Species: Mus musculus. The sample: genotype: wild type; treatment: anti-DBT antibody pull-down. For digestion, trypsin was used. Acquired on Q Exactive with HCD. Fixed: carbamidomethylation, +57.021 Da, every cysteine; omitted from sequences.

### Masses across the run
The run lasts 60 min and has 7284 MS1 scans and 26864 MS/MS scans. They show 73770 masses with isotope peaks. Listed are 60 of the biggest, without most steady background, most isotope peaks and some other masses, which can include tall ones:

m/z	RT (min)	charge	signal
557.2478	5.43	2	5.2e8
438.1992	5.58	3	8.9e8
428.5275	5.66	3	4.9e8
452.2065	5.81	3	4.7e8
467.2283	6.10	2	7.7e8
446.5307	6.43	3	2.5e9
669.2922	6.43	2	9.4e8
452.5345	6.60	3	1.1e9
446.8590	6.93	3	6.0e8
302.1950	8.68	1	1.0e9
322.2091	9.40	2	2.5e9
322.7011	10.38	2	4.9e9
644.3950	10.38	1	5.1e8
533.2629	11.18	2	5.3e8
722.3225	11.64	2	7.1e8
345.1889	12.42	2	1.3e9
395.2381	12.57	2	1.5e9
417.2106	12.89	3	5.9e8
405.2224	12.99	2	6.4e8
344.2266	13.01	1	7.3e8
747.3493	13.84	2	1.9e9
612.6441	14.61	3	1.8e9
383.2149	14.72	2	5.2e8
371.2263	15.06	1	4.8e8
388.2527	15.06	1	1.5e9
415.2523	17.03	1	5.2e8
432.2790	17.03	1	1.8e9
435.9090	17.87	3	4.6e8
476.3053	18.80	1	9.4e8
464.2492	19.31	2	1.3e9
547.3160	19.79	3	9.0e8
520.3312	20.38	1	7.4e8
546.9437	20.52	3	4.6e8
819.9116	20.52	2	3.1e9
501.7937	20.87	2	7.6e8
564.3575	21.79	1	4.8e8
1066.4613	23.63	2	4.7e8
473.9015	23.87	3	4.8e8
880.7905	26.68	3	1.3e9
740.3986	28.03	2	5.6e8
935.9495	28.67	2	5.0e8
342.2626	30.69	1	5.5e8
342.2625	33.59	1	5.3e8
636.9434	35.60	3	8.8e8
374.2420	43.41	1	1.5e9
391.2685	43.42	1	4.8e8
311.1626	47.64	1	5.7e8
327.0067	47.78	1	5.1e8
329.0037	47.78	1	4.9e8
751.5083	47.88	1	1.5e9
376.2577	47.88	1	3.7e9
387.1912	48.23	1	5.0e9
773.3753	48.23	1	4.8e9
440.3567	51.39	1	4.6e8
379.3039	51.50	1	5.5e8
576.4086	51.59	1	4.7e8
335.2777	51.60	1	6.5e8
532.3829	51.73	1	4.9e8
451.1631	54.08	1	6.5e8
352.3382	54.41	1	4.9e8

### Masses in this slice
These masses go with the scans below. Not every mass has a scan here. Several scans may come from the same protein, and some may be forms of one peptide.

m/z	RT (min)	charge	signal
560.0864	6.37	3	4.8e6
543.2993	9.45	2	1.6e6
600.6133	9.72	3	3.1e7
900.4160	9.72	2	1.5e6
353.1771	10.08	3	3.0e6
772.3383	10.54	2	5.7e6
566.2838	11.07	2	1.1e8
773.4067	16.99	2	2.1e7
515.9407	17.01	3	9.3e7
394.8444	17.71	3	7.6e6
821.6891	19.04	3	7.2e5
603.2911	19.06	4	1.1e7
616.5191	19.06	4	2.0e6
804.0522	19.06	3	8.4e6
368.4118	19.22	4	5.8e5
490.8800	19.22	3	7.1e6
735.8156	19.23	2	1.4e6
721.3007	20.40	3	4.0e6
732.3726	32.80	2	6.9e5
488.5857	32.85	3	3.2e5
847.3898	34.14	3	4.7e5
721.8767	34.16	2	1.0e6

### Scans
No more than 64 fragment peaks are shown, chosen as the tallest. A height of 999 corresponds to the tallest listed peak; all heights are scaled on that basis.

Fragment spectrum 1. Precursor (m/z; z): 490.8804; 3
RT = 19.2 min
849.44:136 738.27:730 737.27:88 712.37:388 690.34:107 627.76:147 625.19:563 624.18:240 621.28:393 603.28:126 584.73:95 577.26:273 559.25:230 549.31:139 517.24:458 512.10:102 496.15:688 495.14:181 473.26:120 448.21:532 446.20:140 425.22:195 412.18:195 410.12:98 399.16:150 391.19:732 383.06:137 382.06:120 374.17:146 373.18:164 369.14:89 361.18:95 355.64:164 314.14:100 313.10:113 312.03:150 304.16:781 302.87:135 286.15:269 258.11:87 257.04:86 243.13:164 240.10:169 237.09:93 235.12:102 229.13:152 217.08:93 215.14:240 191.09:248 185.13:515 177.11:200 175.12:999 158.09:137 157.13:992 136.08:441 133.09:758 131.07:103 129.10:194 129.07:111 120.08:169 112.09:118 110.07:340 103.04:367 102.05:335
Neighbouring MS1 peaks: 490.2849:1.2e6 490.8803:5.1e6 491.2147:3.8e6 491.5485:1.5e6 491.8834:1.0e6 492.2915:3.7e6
Hits:
1) LAEQELIETSER plus an iron(III) ion in place of three protons (+52.911 Da), site not determined | good, 90%
Source protein: Myosin-6 (Myh6, Q02566) (or a close relative)
What each peak is: 102.05 immonium E, 112.09 immonium R-NH3, 157.13 a2, 158.09 y1-NH3, 175.12 y1, 185.13 b2, 286.15 y2-H2O, 304.16 y2, 373.18 y3-H2O, 374.17 y3-NH3, 382.06 int. AE[+52.9115]Q, 391.19 y3, 495.14 b4, 621.28 y5, 624.18 b5, 737.27 b6

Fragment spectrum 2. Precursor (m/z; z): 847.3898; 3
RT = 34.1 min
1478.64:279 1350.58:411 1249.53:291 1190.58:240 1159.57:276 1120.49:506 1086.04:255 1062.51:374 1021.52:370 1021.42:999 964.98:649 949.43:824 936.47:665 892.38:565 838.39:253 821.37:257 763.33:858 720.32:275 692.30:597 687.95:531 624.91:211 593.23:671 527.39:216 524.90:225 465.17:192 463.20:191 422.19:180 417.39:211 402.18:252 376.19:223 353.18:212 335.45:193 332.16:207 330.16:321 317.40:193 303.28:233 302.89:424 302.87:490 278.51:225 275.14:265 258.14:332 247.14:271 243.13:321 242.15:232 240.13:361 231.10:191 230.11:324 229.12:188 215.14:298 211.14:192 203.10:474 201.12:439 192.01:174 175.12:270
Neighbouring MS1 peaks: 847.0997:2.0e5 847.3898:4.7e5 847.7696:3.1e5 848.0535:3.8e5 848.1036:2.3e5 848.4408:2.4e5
Hits:
1) KM[+15.9949]ESDLTQLQTEVEEAVQ[+0.9840]ECR | fair, 80%
Source protein: Myosin-6 (Myh6, Q02566), if the peptide is right
What each peak is: 175.12 y1, 201.12 int. DL-CO, 203.10 int. TE-CO, 215.14 int. LT, 229.12 int. DL, 230.11 int. TQ, 231.10 int. TE, 242.15 int. QL, 330.16 int. DLT, 402.18 b7-H2O++, 593.23 y4, 692.30 y5, 720.32 b6, 763.33 y6, 821.37 b7, 892.38 y7, 949.43 b8, 1021.42 y8, 1062.51 b9, 1120.49 y9, 1190.58 b10, 1249.53 y10, 1350.58 y11, 1478.64 y12

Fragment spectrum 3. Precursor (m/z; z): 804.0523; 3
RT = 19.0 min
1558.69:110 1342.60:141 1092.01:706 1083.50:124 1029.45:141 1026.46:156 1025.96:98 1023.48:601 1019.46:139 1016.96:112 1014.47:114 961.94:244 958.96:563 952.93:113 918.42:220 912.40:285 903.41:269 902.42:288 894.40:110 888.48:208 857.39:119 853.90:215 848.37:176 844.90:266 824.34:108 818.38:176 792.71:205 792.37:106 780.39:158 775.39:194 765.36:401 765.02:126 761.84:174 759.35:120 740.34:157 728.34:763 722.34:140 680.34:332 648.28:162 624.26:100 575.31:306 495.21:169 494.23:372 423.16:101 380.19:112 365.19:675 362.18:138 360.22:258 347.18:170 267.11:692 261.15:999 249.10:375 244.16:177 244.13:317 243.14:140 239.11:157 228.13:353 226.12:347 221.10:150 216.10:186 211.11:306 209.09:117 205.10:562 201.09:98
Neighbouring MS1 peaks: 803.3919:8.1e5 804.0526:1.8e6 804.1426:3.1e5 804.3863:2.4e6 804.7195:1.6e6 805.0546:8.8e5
Hits:
1) VQHELDEAEERADIAESQVNK | firm, 99%
Source protein: Myosin-6 (Myh6, Q02566) (or a close relative)
What each peak is: 201.09 int. EA, 211.11 b2-NH3, 216.10 int. SQ, 228.13 b2, 239.11 int. HE-CO, 243.14 y2-H2O, 244.13 y2-NH3, 249.10 int. HE-H2O, 261.15 y2, 267.11 int. HE, 347.18 b3-H2O, 360.22 y3, 362.18 int. HEL-H2O, 365.19 b3, 380.19 int. HEL, 494.23 b4, 495.21 int. HELD, 575.31 y5, 680.34 y12++, 722.34 b6, 728.34 y19+++, 761.84 b13++, 775.39 y7, 780.39 y14++, 818.38 b14++, 844.90 y15++, 853.90 b15++, 888.48 y8, 902.42 y16++, 918.42 b16++, 952.93 b17-H2O++, 958.96 y17++, 961.94 b17++, 1014.47 y18-H2O++, 1016.96 b18-H2O++, 1023.48 y18++, 1025.96 b18++, 1026.46 b18++ iso1, 1083.50 y19-NH3++, 1092.01 y19++

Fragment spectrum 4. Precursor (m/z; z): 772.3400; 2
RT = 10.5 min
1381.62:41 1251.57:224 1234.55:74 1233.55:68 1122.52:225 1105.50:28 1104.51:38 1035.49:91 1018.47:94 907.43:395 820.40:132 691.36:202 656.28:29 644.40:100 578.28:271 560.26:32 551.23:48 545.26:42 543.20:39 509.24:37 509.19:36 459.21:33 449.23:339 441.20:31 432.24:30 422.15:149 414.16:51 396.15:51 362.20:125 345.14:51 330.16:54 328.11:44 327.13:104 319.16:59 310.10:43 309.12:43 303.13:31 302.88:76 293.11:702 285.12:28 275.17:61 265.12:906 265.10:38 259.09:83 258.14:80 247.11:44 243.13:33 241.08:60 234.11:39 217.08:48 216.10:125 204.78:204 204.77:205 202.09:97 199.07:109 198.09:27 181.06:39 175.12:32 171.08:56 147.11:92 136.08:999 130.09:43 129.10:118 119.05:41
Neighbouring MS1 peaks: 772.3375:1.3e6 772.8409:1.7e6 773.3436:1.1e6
Hits:
1) YEESQSELESSQK | firm, 99%
Source protein: Myosin-6 (Myh6, Q02566) (or a close relative)
What each peak is: 129.10 y1-H2O, 130.09 y1-NH3, 136.08 immonium Y, 147.11 y1, 198.09 int. SQ-H2O, 199.07 int. ES-H2O, 216.10 int. SQ, 217.08 int. ES, 241.08 int. EE-H2O, 243.13 int. EL, 258.14 y2-NH3, 259.09 int. EE, 265.12 a2, 275.17 y2, 285.12 int. SQS-H2O, 293.11 b2, 303.13 int. SQS, 327.13 int. ESQ-H2O, 330.16 int. SEL, 345.14 int. ESQ, 362.20 y3, 422.15 b3, 449.23 y4, 459.21 int. SELE, 509.19 b4, 509.24 y9-H2O++, 560.26 y5-H2O, 578.28 y5, 691.36 y6, 820.40 y7, 907.43 y8, 1018.47 y9-NH3, 1035.49 y9, 1104.51 y10-H2O, 1105.50 y10-NH3, 1122.52 y10, 1233.55 y11-H2O, 1234.55 y11-NH3, 1251.57 y11

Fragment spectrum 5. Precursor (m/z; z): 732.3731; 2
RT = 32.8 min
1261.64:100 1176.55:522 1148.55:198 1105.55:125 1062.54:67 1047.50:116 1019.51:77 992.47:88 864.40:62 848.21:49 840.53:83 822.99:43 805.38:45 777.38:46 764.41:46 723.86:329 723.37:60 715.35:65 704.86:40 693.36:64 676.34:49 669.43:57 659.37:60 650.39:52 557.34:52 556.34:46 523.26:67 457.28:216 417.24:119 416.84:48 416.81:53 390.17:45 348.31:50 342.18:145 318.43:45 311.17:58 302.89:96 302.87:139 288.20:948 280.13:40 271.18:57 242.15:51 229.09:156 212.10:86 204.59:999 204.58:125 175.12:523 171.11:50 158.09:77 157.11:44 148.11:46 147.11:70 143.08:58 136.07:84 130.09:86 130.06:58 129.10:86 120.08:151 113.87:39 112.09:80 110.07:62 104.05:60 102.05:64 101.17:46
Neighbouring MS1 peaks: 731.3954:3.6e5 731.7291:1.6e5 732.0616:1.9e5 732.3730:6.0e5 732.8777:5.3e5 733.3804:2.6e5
Hits:
1) NNLLQAELEELR plus a sodium ion in place of a proton (+21.982 Da), site not determined | good, 90%
Source protein: Myosin-6 (Myh6, Q02566) (or a close relative)
What each peak is: 102.05 immonium E, 112.09 immonium R-NH3, 157.11 y1-H2O, 158.09 y1-NH3, 175.12 y1, 229.09 b2, 242.15 int. LQ, 271.18 y2-NH3, 288.20 y2, 342.18 b3, 417.24 y3, 659.37 y5, 723.37 parent-H2O++, 723.86 parent-NH3++, 777.38 a7, 805.38 b7, 864.40 y7-NH3, 992.47 y8-NH3, 1019.51 a9, 1047.50 b9, 1105.55 y9-NH3, 1148.55 a10, 1176.55 b10

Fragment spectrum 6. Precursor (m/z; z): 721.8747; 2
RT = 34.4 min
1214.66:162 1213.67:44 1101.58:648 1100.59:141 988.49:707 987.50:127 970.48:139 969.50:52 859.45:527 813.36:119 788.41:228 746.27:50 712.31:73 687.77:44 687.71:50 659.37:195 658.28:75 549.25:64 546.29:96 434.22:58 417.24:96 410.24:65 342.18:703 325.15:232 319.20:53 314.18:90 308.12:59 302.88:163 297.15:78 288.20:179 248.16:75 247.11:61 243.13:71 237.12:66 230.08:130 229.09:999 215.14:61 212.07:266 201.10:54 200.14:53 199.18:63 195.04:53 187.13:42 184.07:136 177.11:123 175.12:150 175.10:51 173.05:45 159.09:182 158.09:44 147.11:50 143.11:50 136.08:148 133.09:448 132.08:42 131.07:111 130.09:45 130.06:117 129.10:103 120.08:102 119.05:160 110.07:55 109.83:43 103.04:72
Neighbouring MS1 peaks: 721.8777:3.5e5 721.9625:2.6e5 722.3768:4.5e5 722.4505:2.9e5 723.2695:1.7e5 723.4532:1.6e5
Against scan 5, this peptide measures about 21.00 Da lighter. Shared peaks include scan 5's b2, b3, y1, y2, y3 and y5.
Hits:
1) NNLLQ[+0.9840]AELEELR | good, 95%
Source protein: Myosin-6 (Myh6, Q02566) (or a close relative)
What each peak is: 158.09 y1-NH3, 175.12 y1, 201.10 a2, 212.07 b2-NH3, 215.14 int. LQ[+0.9840]-CO, 229.09 b2, 243.13 int. LQ[+0.9840], 288.20 y2, 314.18 a3, 325.15 b3-NH3, 342.18 b3, 417.24 y3, 546.29 y4, 659.37 y5, 788.41 y6, 859.45 y7, 970.48 y8-H2O, 988.49 y8, 1101.58 y9, 1214.66 y10

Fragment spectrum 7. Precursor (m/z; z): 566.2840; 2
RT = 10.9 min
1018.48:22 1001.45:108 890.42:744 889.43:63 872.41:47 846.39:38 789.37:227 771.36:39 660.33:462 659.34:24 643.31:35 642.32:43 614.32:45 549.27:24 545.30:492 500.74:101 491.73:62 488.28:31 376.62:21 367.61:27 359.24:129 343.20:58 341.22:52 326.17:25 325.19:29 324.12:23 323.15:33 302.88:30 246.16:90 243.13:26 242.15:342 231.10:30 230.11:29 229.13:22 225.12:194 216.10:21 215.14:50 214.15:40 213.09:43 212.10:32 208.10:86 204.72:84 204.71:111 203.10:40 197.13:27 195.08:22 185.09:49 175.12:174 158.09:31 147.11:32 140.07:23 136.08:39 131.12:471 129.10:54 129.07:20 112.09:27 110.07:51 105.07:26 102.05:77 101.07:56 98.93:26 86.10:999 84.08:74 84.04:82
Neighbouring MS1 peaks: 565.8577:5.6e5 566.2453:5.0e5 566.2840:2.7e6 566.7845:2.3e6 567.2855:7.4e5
Hits:
1) LQTEN[+0.9840]GELAR | firm, 99%
Source protein: Myosin-6 (Myh6, Q02566)
What each peak is: 84.04 immonium E-H2O, 86.10 immonium L/I, 101.07 immonium Q, 102.05 immonium E, 112.09 immonium R-NH3, 158.09 y1-NH3, 175.12 y1, 203.10 int. TE-CO, 212.10 int. QT-H2O, 213.09 int. TE-H2O, 214.15 a2, 215.14 int. EL-CO, 225.12 b2-NH3, 229.13 y2-NH3, 230.11 int. QT, 231.10 int. TE, 242.15 b2, 243.13 int. EL, 246.16 y2, 325.19 b3-H2O, 326.17 b3-NH3, 343.20 b3, 359.24 y3, 488.28 y4, 500.74 y9-H2O++, 545.30 y5, 642.32 y6-H2O, 643.31 y6-NH3, 660.33 y6, 771.36 y7-H2O, 789.37 y7, 872.41 y8-H2O, 890.42 y8, 1001.45 y9-NH3, 1018.48 y9

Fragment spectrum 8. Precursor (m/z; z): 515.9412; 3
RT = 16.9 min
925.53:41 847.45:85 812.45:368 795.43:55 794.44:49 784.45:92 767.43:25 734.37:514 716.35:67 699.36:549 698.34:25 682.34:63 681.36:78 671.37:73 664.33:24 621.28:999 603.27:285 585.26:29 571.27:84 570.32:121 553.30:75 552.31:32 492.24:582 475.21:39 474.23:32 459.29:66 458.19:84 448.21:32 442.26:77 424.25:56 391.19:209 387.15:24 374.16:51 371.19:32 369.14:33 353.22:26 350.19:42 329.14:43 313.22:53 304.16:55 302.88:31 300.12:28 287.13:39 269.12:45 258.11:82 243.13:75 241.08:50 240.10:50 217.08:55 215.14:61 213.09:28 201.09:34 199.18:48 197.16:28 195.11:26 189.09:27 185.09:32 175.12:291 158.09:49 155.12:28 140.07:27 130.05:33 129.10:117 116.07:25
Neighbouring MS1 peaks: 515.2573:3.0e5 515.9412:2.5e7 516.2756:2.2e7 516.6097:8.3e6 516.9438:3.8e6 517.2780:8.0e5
Compared with scan 1, this peptide measures about 75.18 Da heavier. Shared peaks include scan 1's y1, y2, y3 and y5. Shifted by that mass: that scan's b4 to 570.32 (b5 here), b5 to 699.36 (b6 here), b6 to 812.45 (b7 here).
Hits:
1) KLAEQELIETSER | firm, 99%
Source protein: Myosin-6 (Myh6, Q02566) (or a close relative)
What each peak is: 158.09 y1-NH3, 175.12 y1, 189.09 int. TS, 201.09 int. AE, 215.14 int. EL-CO, 217.08 int. SE, 240.10 int. EQ-H2O, 243.13 int. EL, 258.11 int. EQ, 287.13 y2-NH3, 304.16 y2, 313.22 b3, 329.14 int. AEQ, 350.19 b6++, 369.14 int. EQE-H2O, 371.19 int. QEL, 374.16 y3-NH3, 387.15 int. EQE, 391.19 y3, 424.25 b4-H2O, 442.26 b4, 458.19 int. AEQE, 474.23 y4-H2O, 475.21 y4-NH3, 492.24 y4, 552.31 b5-H2O, 553.30 b5-NH3, 570.32 b5, 603.27 y5-H2O, 621.28 y5, 671.37 a6, 681.36 b6-H2O, 682.34 b6-NH3, 699.36 b6, 716.35 y6-H2O, 734.37 y6, 784.45 a7, 794.44 b7-H2O, 795.43 b7-NH3, 812.45 b7, 847.45 y7, 925.53 b8

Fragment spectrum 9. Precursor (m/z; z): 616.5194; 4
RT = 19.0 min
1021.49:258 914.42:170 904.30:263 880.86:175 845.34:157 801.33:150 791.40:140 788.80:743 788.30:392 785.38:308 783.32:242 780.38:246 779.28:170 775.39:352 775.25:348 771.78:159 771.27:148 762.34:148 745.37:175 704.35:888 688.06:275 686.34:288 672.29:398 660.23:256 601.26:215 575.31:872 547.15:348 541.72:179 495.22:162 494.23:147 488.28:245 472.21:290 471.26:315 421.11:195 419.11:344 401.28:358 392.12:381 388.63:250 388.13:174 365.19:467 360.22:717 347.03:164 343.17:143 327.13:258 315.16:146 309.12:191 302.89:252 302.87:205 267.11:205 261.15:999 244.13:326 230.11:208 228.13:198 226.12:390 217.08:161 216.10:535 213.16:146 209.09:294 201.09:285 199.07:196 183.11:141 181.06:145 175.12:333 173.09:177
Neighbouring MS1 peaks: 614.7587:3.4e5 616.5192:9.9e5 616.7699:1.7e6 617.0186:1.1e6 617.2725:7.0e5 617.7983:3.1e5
Relative to scan 3, the neutral mass is about 52.91 Da heavier. Recurring here: that scan's b2, b3, y2, y3, y5, y7 and y14++. Shifted by that mass, divided by the ion's charge: that scan's b4 to 547.15, b6 to 775.25, b13++ to 788.30.
Hits:
1) VQHELDEAEERADIAESQVNK plus an iron(III) ion in place of three protons (+52.911 Da), site not determined | good, 90%
Source protein: Myosin-6 (Myh6, Q02566) (or a close relative)
What each peak is: 173.09 int. EA-CO, 199.07 int. ES-H2O, 201.09 int. EA, 216.10 int. SQ, 217.08 int. ES, 228.13 b2, 244.13 y2-NH3, 261.15 y2, 315.16 int. SQV, 343.17 int. RAD, 360.22 y3, 365.19 b3, 388.13 b6++, 471.26 y4-NH3, 472.21 int. ERAD, 488.28 y4, 547.15 b4, 575.31 y5, 660.23 b5, 686.34 y6-H2O, 704.35 y6, 775.25 b6, 775.39 y7, 779.28 b13-H2O++, 780.38 y14++, 788.30 b13++, 788.80 b13++ iso1, 904.30 b7

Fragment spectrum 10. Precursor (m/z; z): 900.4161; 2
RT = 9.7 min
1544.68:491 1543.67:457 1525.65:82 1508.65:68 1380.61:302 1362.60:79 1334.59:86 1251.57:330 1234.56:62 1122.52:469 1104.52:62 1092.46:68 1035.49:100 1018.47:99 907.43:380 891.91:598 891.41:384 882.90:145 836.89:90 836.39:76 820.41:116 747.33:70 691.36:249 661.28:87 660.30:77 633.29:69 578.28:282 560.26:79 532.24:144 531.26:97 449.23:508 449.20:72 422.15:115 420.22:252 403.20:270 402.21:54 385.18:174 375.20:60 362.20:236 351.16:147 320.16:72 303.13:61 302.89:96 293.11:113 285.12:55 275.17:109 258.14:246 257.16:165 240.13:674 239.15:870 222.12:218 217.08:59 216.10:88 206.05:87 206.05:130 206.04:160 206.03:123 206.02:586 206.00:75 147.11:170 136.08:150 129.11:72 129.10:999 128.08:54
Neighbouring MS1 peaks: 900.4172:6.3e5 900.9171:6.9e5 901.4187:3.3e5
Against scan 4, this peptide measures about 256.15 Da heavier. The peaks in common include scan 4's y4, y5, y6, y7, y8, y9, y10 and y11.
Hits:
1) QKYEESQSELESSQK | firm, 99%
Source protein: Myosin-6 (Myh6, Q02566) (or a close relative)
What each peak is: 129.10 y1-H2O, 136.08 immonium Y, 147.11 y1, 216.10 int. SQ, 217.08 int. ES, 239.15 b2-H2O, 240.13 b2-NH3, 257.16 b2, 258.14 y2-NH3, 275.17 y2, 285.12 int. SQS-H2O, 293.11 int. YE, 303.13 int. SQS, 362.20 y3, 402.21 b3-H2O, 403.20 b3-NH3, 420.22 b3, 422.15 int. YEE, 449.23 y4, 531.26 b4-H2O, 532.24 b4-NH3, 560.26 y5-H2O, 578.28 y5, 660.30 b5-H2O, 661.28 b5-NH3, 691.36 y6, 747.33 b6-H2O, 820.41 y7, 836.39 y14++, 836.89 y14++ iso1, 891.41 parent-H2O++, 891.91 parent-NH3++, 907.43 y8, 1018.47 y9-NH3, 1035.49 y9, 1092.46 b9-NH3, 1104.52 y10-H2O, 1122.52 y10, 1251.57 y11, 1362.60 y12-H2O, 1380.61 y12, 1508.65 b13-NH3, 1525.65 b13, 1543.67 y13, 1544.68 y13 iso1

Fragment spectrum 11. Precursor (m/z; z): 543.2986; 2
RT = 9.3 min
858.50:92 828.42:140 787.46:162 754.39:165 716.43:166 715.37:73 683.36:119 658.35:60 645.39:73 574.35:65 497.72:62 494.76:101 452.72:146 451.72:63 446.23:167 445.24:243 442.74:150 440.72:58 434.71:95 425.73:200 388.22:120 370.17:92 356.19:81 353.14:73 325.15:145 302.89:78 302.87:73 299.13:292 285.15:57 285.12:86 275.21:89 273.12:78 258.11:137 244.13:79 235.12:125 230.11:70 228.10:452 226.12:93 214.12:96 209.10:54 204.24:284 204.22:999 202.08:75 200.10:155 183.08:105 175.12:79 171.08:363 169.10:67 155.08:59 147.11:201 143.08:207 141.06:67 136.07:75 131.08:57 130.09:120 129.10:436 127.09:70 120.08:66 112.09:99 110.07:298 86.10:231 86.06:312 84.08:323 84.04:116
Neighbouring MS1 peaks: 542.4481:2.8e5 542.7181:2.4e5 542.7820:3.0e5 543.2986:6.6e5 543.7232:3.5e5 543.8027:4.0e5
Hits:
1) [+26.0157]-SNAAAAALDKK | fair, 75%
Source protein: Myosin-6 (Myh6, Q02566) (or a close relative), if the peptide is right
What each peak is: 84.08 immonium K-NH3, 86.06 a1, 86.10 immonium L/I, 129.10 y1-H2O, 130.09 y1-NH3, 147.11 y1, 200.10 a2, 214.12 int. AAA, 228.10 b2, 275.21 y2, 285.15 int. AAAA, 299.13 b3, 353.14 b4-NH3, 370.17 b4, 574.35 y5, 645.39 y6, 716.43 y7, 787.46 y8, 858.50 y9

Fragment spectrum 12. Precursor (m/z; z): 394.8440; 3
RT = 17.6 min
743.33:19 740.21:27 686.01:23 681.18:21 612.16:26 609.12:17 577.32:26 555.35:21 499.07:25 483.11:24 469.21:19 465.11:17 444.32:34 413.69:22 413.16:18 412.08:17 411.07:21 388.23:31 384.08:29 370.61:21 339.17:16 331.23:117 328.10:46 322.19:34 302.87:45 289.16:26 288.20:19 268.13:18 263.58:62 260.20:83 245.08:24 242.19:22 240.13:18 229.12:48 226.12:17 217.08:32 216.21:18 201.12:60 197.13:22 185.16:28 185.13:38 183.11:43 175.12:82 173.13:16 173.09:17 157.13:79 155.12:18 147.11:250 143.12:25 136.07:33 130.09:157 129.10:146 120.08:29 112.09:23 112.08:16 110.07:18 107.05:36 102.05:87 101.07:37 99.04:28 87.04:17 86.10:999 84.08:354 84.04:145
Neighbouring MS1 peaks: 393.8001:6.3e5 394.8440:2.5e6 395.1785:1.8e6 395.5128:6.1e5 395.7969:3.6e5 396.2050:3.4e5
Hits:
1) LDEAEQLALK and an iron(III) ion in place of three protons (+52.911 Da), position not fixed by the fragments | tentative, 45%
2) LDEAEQIALK with an iron(III) ion in place of three protons (+52.911 Da); the site is not settled | tentative, 45%
I/L variants: identical fragment masses.
Source protein: Myosin-6 (Myh6, Q02566) (or a close relative)
What each peak is, taking the likeliest candidate: 84.04 immonium E-H2O, 84.08 immonium K-NH3, 86.10 immonium L/I, 101.07 immonium Q, 102.05 immonium E, 129.10 y1-H2O, 130.09 y1-NH3, 147.11 y1, 157.13 int. LA-CO, 185.13 int. LA, 201.12 a2, 229.12 b2, 242.19 y2-H2O, 260.20 y2, 331.23 y3, 411.07 b3, 444.32 y4, 555.35 y5-NH3

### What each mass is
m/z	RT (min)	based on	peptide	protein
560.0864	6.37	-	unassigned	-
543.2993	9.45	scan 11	[+26.0157]-SNAAAAALDKK (uncertain)	Myh6 (or a close relative), if the peptide is right
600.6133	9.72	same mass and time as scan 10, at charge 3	QKYEESQSELESSQK	Myh6 (or a close relative)
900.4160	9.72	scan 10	QKYEESQSELESSQK	Myh6 (or a close relative)
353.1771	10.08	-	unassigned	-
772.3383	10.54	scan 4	YEESQSELESSQK	Myh6 (or a close relative)
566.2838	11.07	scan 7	LQTEN[+0.9840]GELAR	Myh6
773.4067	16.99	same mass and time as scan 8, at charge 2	KLAEQELIETSER	Myh6 (or a close relative)
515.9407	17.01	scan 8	KLAEQELIETSER	Myh6 (or a close relative)
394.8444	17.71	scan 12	LDEAEQLALK, carrying an iron(III) ion in place of three protons (+52.911 Da) at an undetermined site (I or L uncertain)	Myh6 (or a close relative)
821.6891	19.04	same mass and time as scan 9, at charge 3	VQHELDEAEERADIAESQVNK with an iron(III) ion in place of three protons (+52.911 Da) (unlocalised)	Myh6 (or a close relative)
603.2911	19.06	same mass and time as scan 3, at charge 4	VQHELDEAEERADIAESQVNK	Myh6 (or a close relative)
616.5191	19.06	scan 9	VQHELDEAEERADIAESQVNK + an iron(III) ion in place of three protons (+52.911 Da) (site open)	Myh6 (or a close relative)
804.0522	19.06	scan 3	VQHELDEAEERADIAESQVNK	Myh6 (or a close relative)
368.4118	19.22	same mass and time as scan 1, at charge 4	LAEQELIETSER with an iron(III) ion in place of three protons (+52.911 Da); the site is not settled	Myh6 (or a close relative)
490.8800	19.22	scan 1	LAEQELIETSER with an iron(III) ion in place of three protons (+52.911 Da); the site is not settled	Myh6 (or a close relative)
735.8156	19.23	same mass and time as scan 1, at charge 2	LAEQELIETSER with an iron(III) ion in place of three protons (+52.911 Da) (unlocalised)	Myh6 (or a close relative)
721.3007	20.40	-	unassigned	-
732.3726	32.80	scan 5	NNLLQAELEELR plus a sodium ion in place of a proton (+21.982 Da), site not determined	Myh6 (or a close relative)
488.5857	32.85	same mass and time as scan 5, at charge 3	NNLLQAELEELR with a sodium ion in place of a proton (+21.982 Da) (unlocalised)	Myh6 (or a close relative)
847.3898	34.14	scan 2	KM[+15.9949]ESDLTQLQTEVEEAVQ[+0.9840]ECR (uncertain)	Myh6, if the peptide is right
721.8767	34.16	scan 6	NNLLQ[+0.9840]AELEELR	Myh6 (or a close relative)

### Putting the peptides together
- Scans 1, 3, 4, 5, 6, 7, 8, 9, 10 and 12: 8 peptides of Myosin-6 (Myh6, Q02566). These scans cover residues 1282-1291, 1460-1474, 1680-1691, 1702-1714, 1799-1808 and 1901-1921 of its 1938 residues. 7 of the peptides could also come from a close relative. Scans 2 and 11 may belong here too.